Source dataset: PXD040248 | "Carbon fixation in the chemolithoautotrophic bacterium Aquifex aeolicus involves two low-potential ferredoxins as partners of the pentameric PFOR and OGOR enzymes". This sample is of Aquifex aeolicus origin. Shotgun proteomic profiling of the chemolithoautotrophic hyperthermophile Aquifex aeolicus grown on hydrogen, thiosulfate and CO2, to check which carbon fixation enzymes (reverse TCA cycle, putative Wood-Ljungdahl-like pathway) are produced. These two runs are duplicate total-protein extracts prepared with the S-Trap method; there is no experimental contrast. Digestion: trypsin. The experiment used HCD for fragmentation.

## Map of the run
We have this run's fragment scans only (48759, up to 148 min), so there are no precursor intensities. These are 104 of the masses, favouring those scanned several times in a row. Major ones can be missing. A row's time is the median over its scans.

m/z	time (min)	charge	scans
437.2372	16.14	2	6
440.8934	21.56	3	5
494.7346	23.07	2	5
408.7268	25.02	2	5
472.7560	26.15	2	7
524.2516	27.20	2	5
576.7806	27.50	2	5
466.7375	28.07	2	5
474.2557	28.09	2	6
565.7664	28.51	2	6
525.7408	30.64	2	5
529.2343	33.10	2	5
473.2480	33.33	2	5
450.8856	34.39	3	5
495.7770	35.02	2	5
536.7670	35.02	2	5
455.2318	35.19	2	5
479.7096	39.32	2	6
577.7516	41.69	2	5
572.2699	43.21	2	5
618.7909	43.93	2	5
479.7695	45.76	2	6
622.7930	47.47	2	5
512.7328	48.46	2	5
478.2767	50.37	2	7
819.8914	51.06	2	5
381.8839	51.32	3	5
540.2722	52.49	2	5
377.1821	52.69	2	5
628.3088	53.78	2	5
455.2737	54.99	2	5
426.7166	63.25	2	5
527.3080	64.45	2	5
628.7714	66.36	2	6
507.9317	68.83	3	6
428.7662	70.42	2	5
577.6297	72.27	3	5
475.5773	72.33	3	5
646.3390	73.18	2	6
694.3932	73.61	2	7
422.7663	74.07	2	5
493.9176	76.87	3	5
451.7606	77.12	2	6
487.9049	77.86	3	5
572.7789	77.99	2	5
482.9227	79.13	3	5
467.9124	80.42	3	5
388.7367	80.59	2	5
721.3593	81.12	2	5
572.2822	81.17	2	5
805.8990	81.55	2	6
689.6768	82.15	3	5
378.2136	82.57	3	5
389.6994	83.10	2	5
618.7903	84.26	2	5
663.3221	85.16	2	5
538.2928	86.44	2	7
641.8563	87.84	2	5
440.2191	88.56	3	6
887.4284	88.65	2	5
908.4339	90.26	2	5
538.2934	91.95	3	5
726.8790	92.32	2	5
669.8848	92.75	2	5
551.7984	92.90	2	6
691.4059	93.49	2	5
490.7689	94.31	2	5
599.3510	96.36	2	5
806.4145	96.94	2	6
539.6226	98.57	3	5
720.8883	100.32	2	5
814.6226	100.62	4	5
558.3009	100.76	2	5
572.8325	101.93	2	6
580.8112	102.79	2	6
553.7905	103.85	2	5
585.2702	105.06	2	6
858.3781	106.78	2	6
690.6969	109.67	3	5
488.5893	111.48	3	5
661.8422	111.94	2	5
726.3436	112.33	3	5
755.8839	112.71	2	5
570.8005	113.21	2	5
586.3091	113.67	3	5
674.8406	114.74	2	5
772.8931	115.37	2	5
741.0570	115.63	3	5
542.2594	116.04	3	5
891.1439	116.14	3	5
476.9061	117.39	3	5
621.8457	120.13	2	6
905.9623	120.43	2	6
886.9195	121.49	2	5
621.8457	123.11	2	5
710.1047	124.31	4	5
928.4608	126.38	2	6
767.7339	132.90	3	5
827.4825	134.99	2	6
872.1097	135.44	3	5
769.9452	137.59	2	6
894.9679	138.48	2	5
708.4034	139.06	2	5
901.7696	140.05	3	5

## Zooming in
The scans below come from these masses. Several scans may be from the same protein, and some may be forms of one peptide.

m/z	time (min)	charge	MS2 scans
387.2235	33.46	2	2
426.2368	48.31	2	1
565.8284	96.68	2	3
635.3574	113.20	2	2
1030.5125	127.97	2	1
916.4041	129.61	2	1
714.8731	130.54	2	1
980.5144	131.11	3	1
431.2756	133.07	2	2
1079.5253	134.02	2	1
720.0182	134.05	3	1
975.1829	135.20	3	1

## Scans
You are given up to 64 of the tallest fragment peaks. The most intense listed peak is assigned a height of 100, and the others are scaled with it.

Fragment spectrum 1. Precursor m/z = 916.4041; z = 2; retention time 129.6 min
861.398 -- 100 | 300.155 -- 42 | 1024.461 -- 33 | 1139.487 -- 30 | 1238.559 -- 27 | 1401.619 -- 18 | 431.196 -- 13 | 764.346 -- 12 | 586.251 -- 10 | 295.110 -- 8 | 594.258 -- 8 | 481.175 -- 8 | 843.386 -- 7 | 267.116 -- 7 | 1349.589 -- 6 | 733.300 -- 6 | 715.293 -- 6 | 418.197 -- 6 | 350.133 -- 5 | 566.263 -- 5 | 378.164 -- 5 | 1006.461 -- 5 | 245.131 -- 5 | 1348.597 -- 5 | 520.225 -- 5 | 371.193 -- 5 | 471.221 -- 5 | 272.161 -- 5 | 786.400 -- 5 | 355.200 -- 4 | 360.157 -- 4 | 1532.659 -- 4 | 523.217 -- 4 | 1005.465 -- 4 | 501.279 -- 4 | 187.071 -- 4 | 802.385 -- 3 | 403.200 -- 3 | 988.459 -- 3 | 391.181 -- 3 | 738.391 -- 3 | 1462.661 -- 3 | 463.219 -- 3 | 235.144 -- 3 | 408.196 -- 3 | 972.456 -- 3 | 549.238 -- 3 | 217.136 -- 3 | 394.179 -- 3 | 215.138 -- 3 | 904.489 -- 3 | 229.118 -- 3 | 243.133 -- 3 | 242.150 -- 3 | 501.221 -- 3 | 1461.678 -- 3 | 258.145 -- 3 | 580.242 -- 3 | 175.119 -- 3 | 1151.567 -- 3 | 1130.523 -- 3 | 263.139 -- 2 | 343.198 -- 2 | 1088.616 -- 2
First choice: ADIMYVDYPPFEDEK
How sure: high
Peaks accounted for: 187.071 (b2); 217.136 (internal IM-CO); 229.118 (internal DI); 235.144 (internal YV-CO); 245.131 (internal IM); 258.145 (y2-H2O); 263.139 (internal YV); 267.116 (internal MY-CO); 272.161 (a3); 295.110 (internal MY); 300.155 (b3); 360.157 (internal DIM); 378.164 (internal YVD); 391.181 (y3); 394.179 (internal MYV); 403.200 (a4); 408.196 (internal IMY); 431.196 (b4); 471.221 (internal PPFE); 520.225 (y4); 566.263 (a5); 586.251 (internal PPFED); 594.258 (b5); 715.293 (internal PPFEDE); 764.346 (y6); 843.386 (y7-H2O); 861.398 (y7); 1024.461 (y8); 1139.487 (y9); 1238.559 (y10); 1401.619 (y11); 1532.659 (y12)
Another precursor seems to contribute: AGIEIDEVNDWESLNK (2+), giving 242.150 (b3); 371.193 (b4); 1005.465 (y8); 1348.597 (y11); 1461.678 (y12)

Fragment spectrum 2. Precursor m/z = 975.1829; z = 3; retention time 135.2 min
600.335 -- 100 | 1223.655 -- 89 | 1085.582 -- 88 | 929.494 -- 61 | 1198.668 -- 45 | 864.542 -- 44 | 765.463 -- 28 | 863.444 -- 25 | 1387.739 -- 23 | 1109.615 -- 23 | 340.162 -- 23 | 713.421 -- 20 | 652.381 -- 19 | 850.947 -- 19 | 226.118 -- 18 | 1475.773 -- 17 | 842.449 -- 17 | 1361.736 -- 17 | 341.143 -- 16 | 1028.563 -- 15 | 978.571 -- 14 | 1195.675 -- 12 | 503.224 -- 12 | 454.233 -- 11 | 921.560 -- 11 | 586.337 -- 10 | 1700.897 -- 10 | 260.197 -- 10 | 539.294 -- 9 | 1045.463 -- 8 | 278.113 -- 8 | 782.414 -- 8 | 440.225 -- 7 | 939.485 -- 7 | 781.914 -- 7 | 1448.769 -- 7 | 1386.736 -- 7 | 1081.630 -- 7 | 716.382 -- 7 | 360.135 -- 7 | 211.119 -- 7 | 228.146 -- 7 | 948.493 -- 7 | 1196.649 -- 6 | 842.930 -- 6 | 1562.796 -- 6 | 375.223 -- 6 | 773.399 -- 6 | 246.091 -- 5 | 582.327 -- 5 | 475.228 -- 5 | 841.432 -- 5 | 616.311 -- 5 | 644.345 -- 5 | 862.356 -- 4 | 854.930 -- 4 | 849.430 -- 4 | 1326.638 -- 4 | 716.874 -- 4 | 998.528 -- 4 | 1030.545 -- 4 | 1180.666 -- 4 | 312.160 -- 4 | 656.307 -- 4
First choice: ARPDVILVGGMNPQNYLGVSELPQDIK
How sure: high
Peaks accounted for: 211.119 (b2-NH3); 226.118 (internal PQ); 228.146 (b2); 246.091 (internal MN); 260.197 (y2); 278.113 (internal NY); 340.162 (internal NPQ); 341.143 (internal PQD); 360.135 (internal GGMN); 375.223 (y3); 440.225 (b4); 454.233 (internal LPQD); 503.224 (internal PQNY); 539.294 (b5); 582.327 (y5-H2O); 600.335 (y5); 616.311 (internal PQNYL); 652.381 (b6); 713.421 (y6); 716.382 (b14-NH3++); 765.463 (b7); 773.399 (b15-NH3++); 781.914 (b15++); 782.414 (b15++ isotope); 850.947 (y15++); 854.930 (b16-NH3++); 863.444 (b16++); 921.560 (b9); 929.494 (y8); 939.485 (b18-H2O++); 948.493 (b18++); 978.571 (b10); 1028.563 (y9); 1085.582 (y10); 1109.615 (b11); 1180.666 (y11-H2O); 1198.668 (y11); 1223.655 (b12); 1361.736 (y12); 1448.769 (b14); 1475.773 (y13); 1562.796 (b15); 1700.897 (y15)

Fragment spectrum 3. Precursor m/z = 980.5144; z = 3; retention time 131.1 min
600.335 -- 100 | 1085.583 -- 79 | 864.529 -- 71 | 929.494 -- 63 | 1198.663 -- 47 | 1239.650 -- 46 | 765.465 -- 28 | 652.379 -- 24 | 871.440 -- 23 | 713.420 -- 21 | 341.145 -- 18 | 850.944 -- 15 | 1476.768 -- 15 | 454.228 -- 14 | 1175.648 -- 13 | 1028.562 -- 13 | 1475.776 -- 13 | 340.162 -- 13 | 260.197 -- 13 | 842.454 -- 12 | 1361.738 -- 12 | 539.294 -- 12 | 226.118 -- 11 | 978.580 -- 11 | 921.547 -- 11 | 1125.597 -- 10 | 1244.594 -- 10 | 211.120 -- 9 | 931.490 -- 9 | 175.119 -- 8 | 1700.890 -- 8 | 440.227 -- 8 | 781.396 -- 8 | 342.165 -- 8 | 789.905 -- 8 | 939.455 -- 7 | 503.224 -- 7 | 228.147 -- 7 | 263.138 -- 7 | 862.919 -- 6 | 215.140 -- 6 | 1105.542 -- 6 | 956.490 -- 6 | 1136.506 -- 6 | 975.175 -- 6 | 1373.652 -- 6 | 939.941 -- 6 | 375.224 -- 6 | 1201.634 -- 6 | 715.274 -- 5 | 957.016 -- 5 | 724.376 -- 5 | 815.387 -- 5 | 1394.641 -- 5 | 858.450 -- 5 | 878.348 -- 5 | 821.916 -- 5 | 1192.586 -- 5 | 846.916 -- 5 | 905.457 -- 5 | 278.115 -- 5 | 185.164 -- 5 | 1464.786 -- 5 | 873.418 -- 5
Against scan 2, the neutral mass is about 15.99 Da heavier. Shared peaks include that scan's y8, y9, y10, y11, y12, y13, y15 and y15++. Shifted by that mass, divided by the ion's charge: scan 2's b11 to 1125.597, b12 to 1239.650, b15++ to 789.905, b16++ to 871.440, b18++ to 956.490.
First choice: ARPDVILVGGM(+15.99)NPQNYLGVSELPQDIK
How sure: high
Peaks accounted for: 211.120 (b2-NH3); 226.118 (internal PQ); 228.147 (b2); 260.197 (y2); 278.115 (internal NY); 340.162 (internal NPQ); 341.145 (internal PQD); 375.224 (y3); 440.227 (b4); 454.228 (internal LPQD); 503.224 (internal PQNY); 539.294 (b5); 600.335 (y5); 652.379 (b6); 713.420 (y6); 724.376 (b14-NH3++); 765.465 (b7); 781.396 (b15-NH3++); 789.905 (b15++); 842.454 (y7); 850.944 (y15++); 862.919 (b16-NH3++); 864.529 (b8); 871.440 (b16++); 921.547 (b9); 929.494 (y8); 956.490 (b18++); 978.580 (b10); 1028.562 (y9); 1085.583 (y10); 1105.542 (b21-NH3++); 1125.597 (b11); 1175.648 (b12-CH4SO); 1198.663 (y11); 1239.650 (b12); 1361.738 (y12); 1475.776 (y13); 1476.768 (y13 isotope); 1700.890 (y15)

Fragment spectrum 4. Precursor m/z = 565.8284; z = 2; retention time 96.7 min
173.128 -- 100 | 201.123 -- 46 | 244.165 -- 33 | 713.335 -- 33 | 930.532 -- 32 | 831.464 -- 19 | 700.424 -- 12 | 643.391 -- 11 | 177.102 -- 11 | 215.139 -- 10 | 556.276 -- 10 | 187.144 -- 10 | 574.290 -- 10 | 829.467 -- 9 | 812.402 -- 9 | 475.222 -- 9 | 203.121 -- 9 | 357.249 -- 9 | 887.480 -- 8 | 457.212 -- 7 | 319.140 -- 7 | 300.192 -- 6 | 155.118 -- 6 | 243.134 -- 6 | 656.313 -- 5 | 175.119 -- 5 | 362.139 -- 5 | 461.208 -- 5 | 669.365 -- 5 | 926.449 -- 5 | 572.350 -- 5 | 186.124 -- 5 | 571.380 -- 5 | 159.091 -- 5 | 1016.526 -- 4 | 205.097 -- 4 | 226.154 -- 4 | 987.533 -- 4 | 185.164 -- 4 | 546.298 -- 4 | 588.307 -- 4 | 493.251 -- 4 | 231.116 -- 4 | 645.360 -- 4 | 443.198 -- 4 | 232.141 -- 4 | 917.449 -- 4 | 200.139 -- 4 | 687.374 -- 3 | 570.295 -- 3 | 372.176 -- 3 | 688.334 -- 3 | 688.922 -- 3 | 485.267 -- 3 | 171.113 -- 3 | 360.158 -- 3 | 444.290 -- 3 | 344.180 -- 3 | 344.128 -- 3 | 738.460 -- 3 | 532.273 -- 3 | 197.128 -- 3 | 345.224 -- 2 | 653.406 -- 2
First choice: TVVMETIIPK
How sure: high
Peaks accounted for: 173.128 (a2); 187.144 (internal TI-CO); 197.128 (internal TI-H2O); 201.123 (b2); 203.121 (internal VM-CO); 215.139 (internal TI); 226.154 (y2-H2O); 231.116 (internal VM); 244.165 (y2); 300.192 (b3); 344.128 (internal MET-H2O); 344.180 (internal ETI); 357.249 (y3); 360.158 (internal VME); 362.139 (internal MET); 461.208 (internal VMET); 475.222 (internal METI); 571.380 (y5); 700.424 (y6); 831.464 (y7); 930.532 (y8)

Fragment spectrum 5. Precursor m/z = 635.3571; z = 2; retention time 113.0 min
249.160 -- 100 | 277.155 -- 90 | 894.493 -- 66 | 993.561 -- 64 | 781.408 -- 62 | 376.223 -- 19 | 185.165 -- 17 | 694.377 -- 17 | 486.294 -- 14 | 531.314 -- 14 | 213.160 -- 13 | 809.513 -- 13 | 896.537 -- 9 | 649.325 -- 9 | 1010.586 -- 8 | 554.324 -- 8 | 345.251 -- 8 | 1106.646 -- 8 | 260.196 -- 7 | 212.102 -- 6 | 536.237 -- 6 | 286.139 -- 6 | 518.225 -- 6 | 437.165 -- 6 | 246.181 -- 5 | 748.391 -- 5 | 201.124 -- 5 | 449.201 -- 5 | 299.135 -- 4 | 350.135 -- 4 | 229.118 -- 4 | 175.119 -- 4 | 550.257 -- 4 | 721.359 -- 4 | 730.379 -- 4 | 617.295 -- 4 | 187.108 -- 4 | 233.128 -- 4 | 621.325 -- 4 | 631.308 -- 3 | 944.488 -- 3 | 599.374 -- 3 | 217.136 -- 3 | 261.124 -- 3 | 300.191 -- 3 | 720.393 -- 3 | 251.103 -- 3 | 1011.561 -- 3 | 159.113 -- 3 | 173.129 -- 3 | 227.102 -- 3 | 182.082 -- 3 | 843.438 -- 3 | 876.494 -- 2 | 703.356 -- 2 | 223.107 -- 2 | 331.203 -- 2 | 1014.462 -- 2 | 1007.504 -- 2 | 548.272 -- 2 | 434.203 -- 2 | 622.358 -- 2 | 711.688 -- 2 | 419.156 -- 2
First choice: YLVLSYGEVVK
How sure: high
Peaks accounted for: 173.129 (internal LS-CO); 185.165 (internal LV-CO); 201.124 (internal LS); 213.160 (internal LV); 223.107 (internal SY-CO); 229.118 (internal EV); 246.181 (y2); 249.160 (a2); 251.103 (internal SY); 277.155 (b2); 286.139 (internal GEV); 300.191 (internal VLS); 345.251 (y3); 350.135 (internal YGE); 376.223 (b3); 437.165 (internal SYGE); 449.201 (internal YGEV); 531.314 (y5); 694.377 (y6); 781.408 (y7); 894.493 (y8); 993.561 (y9); 1106.646 (y10)
Another precursor seems to contribute: YPNSPLLPELK (2+), giving 260.196 (y2); 261.124 (b2); 486.294 (y4); 599.374 (y5); 809.513 (y7); 1010.586 (y9)

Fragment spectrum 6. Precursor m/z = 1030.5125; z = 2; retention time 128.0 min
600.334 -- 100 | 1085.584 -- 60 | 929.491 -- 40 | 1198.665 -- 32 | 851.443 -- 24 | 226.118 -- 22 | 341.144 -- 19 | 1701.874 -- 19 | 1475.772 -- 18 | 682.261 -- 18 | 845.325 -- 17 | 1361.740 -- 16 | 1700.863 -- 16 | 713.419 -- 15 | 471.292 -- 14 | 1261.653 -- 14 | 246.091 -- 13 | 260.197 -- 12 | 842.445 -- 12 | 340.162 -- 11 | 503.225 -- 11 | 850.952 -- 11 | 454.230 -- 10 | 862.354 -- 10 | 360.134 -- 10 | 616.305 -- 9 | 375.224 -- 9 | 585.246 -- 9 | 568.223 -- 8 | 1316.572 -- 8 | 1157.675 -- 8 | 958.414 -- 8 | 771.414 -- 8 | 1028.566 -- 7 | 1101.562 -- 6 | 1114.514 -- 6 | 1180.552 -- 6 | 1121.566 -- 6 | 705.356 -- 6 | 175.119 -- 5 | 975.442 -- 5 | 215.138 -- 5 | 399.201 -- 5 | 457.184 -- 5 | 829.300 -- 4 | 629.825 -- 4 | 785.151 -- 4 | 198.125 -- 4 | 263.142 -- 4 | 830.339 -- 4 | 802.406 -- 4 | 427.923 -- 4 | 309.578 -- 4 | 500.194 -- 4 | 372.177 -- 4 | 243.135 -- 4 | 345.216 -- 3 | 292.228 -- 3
Against scan 2, the neutral mass is about 863.52 Da lighter. The peaks in common include that scan's y8, y9, y10, y11, y12, y13, y15 and y15++. Moved by the same mass: that scan's b11 to 246.091 (b3 here), b12 to 360.134 (b4 here), b14 to 585.246 (b6 here).
First choice: GGMNPQNYLGVSELPQDIK
How sure: high
Peaks accounted for: 198.125 (internal PQ-CO); 215.138 (internal EL-CO); 226.118 (internal PQ); 243.135 (internal EL); 246.091 (b3); 260.197 (y2); 340.162 (internal NPQ); 341.144 (internal PQD); 360.134 (b4); 375.224 (y3); 454.230 (internal LPQD); 457.184 (b5); 503.225 (internal PQNY); 568.223 (b6-NH3); 585.246 (b6); 600.334 (y5); 616.305 (internal PQNYL); 682.261 (b7-NH3); 713.419 (y6); 802.406 (y14++); 842.445 (y15-NH3++); 845.325 (b8-NH3); 850.952 (y15++); 862.354 (b8); 929.491 (y8); 958.414 (b9-NH3); 975.442 (b9); 1028.566 (y9); 1085.584 (y10); 1114.514 (b11-NH3); 1198.665 (y11); 1361.740 (y12); 1475.772 (y13); 1700.863 (y15); 1701.874 (y15 isotope)

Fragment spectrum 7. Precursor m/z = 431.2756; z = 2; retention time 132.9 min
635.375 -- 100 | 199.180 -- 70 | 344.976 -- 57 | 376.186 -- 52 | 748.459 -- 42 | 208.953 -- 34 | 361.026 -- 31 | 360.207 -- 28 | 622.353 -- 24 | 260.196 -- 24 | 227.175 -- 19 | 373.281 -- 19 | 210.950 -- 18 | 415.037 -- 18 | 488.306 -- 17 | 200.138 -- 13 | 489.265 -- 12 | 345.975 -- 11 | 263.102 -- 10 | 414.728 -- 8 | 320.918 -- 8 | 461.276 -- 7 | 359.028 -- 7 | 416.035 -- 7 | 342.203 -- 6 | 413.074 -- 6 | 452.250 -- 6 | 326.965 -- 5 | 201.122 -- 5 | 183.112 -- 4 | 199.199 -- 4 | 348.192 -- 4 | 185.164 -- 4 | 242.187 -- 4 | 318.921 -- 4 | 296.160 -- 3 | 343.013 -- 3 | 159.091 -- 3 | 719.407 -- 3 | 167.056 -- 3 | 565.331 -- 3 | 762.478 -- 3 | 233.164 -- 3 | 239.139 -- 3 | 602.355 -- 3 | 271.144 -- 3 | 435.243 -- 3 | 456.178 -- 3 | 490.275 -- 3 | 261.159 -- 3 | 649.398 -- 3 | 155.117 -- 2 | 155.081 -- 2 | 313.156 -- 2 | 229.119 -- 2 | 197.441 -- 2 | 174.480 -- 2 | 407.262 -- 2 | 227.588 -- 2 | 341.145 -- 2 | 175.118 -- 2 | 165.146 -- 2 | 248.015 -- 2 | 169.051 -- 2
First choice: LLFDLLK
How sure: fairly high
Peaks accounted for: 199.180 (a2); 201.122 (internal DL-CO); 227.175 (b2); 229.119 (internal DL); 233.164 (internal LF-CO); 242.187 (y2-H2O); 260.196 (y2); 261.159 (internal LF); 263.102 (internal FD); 342.203 (internal DLL); 373.281 (y3); 376.186 (internal LFD); 461.276 (a4); 488.306 (y4); 489.265 (b4); 602.355 (b5); 635.375 (y5); 748.459 (y6)

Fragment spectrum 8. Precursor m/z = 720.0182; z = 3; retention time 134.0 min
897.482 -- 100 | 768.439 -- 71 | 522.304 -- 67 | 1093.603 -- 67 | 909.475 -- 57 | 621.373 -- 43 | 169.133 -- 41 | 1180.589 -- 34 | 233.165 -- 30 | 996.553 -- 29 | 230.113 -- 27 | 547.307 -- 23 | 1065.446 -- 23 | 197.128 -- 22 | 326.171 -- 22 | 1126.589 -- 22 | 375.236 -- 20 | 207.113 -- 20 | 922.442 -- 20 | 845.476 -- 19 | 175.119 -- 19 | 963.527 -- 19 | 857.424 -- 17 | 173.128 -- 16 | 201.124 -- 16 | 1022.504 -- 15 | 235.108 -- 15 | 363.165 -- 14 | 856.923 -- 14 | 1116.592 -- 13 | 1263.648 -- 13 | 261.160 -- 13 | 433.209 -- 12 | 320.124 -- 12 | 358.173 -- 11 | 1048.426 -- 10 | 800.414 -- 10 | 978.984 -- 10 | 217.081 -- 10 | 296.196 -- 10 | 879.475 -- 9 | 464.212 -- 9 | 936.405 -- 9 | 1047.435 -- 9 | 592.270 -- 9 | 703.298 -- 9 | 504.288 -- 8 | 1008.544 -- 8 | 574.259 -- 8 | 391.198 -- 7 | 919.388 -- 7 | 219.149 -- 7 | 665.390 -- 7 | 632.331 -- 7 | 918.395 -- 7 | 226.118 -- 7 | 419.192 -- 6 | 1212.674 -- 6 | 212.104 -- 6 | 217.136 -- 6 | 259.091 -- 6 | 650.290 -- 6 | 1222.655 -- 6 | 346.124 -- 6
First choice: AYQTQQSEEPVEFVFSIR
How sure: high
Peaks accounted for: 169.133 (internal PV-CO); 173.128 (internal SI-CO); 175.119 (y1); 197.128 (internal PV); 201.124 (internal SI); 207.113 (a2); 212.104 (internal QT-H2O); 217.081 (internal SE); 230.113 (internal QT); 235.108 (b2); 259.091 (internal EE); 326.171 (internal EPV); 346.124 (internal SEE); 358.173 (internal QTQ); 363.165 (b3); 375.236 (y3); 464.212 (b4); 504.288 (y4-H2O); 522.304 (y4); 547.307 (y9++); 574.259 (b5-H2O); 592.270 (b5); 621.373 (y5); 703.298 (b6-NH3); 768.439 (y6); 879.475 (y7-H2O); 897.482 (y7); 918.395 (b8-H2O); 919.388 (b8-NH3); 936.405 (b8); 996.553 (y8); 1047.435 (b9-H2O); 1048.426 (b9-NH3); 1065.446 (b9); 1093.603 (y9); 1222.655 (y10)
Another precursor seems to contribute: LFGDVPM(+15.99)YIELK (2+), giving 261.160 (b2); 433.209 (b4); 665.390 (y5); 909.475 (y7); 1008.544 (y8); 1180.589 (y10)

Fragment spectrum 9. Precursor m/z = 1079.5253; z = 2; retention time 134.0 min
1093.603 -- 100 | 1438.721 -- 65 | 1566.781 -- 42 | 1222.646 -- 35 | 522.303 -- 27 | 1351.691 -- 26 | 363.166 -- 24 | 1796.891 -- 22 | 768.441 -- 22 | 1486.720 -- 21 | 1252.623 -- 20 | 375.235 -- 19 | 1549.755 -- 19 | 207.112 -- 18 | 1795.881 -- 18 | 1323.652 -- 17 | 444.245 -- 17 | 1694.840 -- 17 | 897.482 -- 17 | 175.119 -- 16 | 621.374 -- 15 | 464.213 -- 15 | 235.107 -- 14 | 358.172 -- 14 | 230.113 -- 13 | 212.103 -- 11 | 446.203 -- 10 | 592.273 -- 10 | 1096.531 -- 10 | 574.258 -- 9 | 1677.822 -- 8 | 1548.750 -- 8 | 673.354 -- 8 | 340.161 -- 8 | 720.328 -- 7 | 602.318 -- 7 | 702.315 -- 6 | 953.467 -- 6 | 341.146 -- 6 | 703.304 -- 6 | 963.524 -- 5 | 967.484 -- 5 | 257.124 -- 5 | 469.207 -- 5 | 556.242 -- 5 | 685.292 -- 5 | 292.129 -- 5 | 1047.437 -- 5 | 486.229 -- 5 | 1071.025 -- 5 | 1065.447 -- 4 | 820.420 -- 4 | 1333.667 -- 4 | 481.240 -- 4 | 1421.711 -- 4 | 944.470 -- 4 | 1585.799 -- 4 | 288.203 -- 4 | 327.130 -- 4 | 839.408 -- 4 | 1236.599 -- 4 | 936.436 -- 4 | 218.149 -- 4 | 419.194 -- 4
Same neutral mass as scan 8, in a different charge state and at about the same time. Recurring here: that scan's y1, y3, y4, y5, y6, y7, y9 and y10.
First choice: AYQTQQSEEPVEFVFSIR
How sure: high
Peaks accounted for: 175.119 (y1); 207.112 (a2); 212.103 (internal QT-H2O); 230.113 (internal QT); 235.107 (b2); 257.124 (internal QQ); 288.203 (y2); 292.129 (internal YQ); 340.161 (internal QTQ-H2O); 358.172 (internal QTQ); 363.166 (b3); 375.235 (y3); 446.203 (b4-H2O); 464.213 (b4); 486.229 (internal QTQQ); 522.303 (y4); 574.258 (b5-H2O); 592.273 (b5); 621.374 (y5); 702.315 (b6-H2O); 703.304 (b6-NH3); 720.328 (b6); 768.441 (y6); 839.408 (y14-NH3++); 897.482 (y7); 953.467 (y16-H2O++); 1047.437 (b9-H2O); 1065.447 (b9); 1093.603 (y9); 1222.646 (y10); 1333.667 (y11-H2O); 1351.691 (y11); 1438.721 (y12); 1549.755 (y13-NH3); 1566.781 (y13); 1677.822 (y14-NH3); 1694.840 (y14); 1795.881 (y15); 1796.891 (y15 isotope)
Another precursor seems to contribute: ENTDDVYAGVEFFAGTPEAK (2+), giving 218.149 (y2); 444.245 (y4); 602.318 (y6); 673.354 (y7); 820.420 (y8); 967.484 (y9); 1096.531 (y10); 1252.623 (y12); 1323.652 (y13); 1486.720 (y14); 1585.799 (y15)

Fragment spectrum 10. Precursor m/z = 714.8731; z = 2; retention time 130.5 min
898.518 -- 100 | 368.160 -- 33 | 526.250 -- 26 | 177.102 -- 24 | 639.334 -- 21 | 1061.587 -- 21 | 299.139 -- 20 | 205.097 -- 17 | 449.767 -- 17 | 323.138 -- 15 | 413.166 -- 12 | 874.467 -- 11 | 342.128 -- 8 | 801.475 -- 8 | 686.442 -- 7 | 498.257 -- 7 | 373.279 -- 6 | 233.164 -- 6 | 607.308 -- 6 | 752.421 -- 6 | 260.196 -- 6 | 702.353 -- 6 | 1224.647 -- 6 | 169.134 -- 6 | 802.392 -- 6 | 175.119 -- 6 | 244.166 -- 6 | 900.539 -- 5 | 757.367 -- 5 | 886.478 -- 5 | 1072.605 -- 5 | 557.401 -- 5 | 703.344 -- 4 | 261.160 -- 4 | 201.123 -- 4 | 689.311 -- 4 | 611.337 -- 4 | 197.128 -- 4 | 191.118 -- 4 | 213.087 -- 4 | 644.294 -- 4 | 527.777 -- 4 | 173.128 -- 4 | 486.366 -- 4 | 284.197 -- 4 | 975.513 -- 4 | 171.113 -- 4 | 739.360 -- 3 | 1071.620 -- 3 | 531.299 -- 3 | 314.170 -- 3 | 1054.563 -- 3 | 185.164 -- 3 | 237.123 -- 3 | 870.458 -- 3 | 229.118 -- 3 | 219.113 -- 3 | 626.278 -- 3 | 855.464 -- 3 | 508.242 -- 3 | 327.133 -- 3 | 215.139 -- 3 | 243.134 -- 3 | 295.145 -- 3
First choice: GFYYPDEALILK
How sure: high
Peaks accounted for: 177.102 (a2); 205.097 (b2); 213.087 (internal PD); 260.196 (y2); 299.139 (internal YY-CO); 314.170 (internal EAL); 327.133 (internal YY); 342.128 (internal PDE); 368.160 (b3); 373.279 (y3); 413.166 (internal PDEA); 449.767 (y8++); 486.366 (y4); 526.250 (internal PDEAL); 531.299 (y9++); 557.401 (y5); 639.334 (internal PDEALI); 686.442 (y6); 801.475 (y7); 898.518 (y8); 1061.587 (y9); 1224.647 (y10)

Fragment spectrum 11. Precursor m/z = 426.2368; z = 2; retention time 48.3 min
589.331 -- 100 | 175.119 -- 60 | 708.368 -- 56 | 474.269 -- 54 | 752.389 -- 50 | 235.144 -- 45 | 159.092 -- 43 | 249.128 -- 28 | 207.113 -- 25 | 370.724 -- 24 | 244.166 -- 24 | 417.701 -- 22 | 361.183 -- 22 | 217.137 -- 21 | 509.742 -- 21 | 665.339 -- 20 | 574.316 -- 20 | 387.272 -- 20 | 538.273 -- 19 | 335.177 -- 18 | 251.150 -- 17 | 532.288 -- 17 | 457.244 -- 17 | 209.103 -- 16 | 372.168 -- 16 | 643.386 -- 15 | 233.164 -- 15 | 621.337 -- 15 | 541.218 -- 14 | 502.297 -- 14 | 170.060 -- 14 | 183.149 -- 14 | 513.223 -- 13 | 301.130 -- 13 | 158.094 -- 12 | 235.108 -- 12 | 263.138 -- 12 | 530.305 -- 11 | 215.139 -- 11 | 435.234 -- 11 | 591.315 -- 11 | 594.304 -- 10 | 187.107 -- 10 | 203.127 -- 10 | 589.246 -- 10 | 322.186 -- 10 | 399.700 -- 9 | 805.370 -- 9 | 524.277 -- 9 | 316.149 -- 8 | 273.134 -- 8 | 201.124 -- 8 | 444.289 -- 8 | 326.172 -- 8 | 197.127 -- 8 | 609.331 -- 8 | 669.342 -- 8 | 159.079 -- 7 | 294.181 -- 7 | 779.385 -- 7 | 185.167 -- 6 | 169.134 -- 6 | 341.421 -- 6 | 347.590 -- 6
First choice: VYSDLVR
How sure: high
Peaks accounted for: 158.094 (y1-NH3); 175.119 (y1); 235.144 (a2); 263.138 (b2); 316.149 (internal SDL); 387.272 (y3); 502.297 (y4); 589.331 (y5); 752.389 (y6)
Another precursor seems to contribute: AASFLADR (2+), giving 361.183 (y3); 474.269 (y4); 621.337 (y5); 708.368 (y6)

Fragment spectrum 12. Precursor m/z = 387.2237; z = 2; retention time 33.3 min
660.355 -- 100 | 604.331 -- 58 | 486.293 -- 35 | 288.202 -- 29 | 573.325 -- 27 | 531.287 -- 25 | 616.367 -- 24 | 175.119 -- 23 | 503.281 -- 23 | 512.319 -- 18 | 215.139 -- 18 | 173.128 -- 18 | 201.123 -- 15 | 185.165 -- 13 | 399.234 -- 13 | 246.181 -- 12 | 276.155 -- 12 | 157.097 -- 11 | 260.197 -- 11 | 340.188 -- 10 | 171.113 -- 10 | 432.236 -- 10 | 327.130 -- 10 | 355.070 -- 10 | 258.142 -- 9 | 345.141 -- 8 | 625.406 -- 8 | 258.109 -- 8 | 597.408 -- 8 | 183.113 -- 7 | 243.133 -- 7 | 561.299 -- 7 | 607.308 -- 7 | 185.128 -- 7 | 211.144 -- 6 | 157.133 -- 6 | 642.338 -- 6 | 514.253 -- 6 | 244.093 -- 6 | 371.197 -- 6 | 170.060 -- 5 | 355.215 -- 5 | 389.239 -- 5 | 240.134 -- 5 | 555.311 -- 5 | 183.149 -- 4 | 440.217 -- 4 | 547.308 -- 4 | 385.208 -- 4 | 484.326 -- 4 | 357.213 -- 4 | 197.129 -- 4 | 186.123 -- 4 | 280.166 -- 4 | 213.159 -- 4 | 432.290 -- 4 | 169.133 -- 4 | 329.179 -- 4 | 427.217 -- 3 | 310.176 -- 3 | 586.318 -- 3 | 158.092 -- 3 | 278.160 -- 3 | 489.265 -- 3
First choice: ISSPLEK
How sure: high
Peaks accounted for: 173.128 (a2); 183.113 (b2-H2O); 201.123 (b2); 258.142 (y2-H2O); 276.155 (y2); 278.160 (y5-H2O++); 340.188 (internal PLE); 357.213 (a4); 385.208 (b4); 389.239 (y3); 427.217 (internal SPLE); 486.293 (y4); 555.311 (y5-H2O); 573.325 (y5); 660.355 (y6)

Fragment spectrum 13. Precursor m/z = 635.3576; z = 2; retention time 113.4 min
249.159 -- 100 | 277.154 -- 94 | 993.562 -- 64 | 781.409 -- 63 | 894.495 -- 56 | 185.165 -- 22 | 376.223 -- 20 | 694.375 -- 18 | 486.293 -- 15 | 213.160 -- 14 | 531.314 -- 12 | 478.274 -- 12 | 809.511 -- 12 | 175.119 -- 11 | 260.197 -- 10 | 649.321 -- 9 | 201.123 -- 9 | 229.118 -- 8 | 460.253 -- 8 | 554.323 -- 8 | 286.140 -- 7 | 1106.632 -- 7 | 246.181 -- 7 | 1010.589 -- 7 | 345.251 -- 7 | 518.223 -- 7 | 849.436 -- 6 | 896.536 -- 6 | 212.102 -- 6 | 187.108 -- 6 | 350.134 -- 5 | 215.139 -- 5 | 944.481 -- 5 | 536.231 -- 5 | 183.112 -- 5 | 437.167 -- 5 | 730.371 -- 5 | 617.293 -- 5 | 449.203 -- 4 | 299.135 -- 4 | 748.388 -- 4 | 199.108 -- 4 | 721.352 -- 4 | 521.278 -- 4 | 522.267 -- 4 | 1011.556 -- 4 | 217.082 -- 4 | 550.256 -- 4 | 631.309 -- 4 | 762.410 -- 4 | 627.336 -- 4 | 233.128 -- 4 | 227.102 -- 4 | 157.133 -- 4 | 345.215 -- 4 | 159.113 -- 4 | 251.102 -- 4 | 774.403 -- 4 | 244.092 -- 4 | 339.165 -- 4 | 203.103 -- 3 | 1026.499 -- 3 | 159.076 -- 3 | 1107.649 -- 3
The same precursor as scan 5 and at about the same time. Shared peaks include that scan's b3, y2, y3, y5, y6, y7, y8 and y9.
First choice: YLVLSYGEVVK
How sure: high
Peaks accounted for: 183.112 (internal LS-H2O); 185.165 (internal LV-CO); 201.123 (internal LS); 213.160 (internal LV); 229.118 (internal EV); 246.181 (y2); 249.159 (a2); 251.102 (internal SY); 277.154 (b2); 286.140 (internal GEV); 345.251 (y3); 350.134 (internal YGE); 376.223 (b3); 437.167 (internal SYGE); 449.203 (internal YGEV); 531.314 (y5); 694.375 (y6); 781.409 (y7); 894.495 (y8); 993.562 (y9)

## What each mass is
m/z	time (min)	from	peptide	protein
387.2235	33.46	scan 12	ISSPLEK	ATPase dynein-related AAA domain-containing protein (O67811)
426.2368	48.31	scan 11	VYSDLVR	ATPase dynein-related AAA domain-containing protein (O67811)
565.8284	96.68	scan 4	TVVMETIIPK	ATPase dynein-related AAA domain-containing protein (O67811)
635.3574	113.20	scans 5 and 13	YLVLSYGEVVK	ATPase dynein-related AAA domain-containing protein (O67811)
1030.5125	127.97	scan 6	GGMNPQNYLGVSELPQDIK	ATPase dynein-related AAA domain-containing protein (O67811)
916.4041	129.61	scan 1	ADIMYVDYPPFEDEK	ATPase dynein-related AAA domain-containing protein (O67811)
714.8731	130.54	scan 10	GFYYPDEALILK	ATPase dynein-related AAA domain-containing protein (O67811)
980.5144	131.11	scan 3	ARPDVILVGGM(+15.99)NPQNYLGVSELPQDIK	ATPase dynein-related AAA domain-containing protein (O67811)
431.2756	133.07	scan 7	LLFDLLK	ATPase dynein-related AAA domain-containing protein (O67811)
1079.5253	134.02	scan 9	AYQTQQSEEPVEFVFSIR	ATPase dynein-related AAA domain-containing protein (O67811)
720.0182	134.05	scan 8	AYQTQQSEEPVEFVFSIR	ATPase dynein-related AAA domain-containing protein (O67811)
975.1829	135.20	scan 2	ARPDVILVGGMNPQNYLGVSELPQDIK	ATPase dynein-related AAA domain-containing protein (O67811)

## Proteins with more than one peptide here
- Scans 1, 2, 3, 4, 5, 6, 7, 8, 9, 10, 11, 12 and 13: 10 peptides of ATPase dynein-related AAA domain-containing protein (aq_2011, O67811). These scans cover residues 709-715, 749-786, 789-815, 859-865, 876-893 and 910-926 of its 938 residues.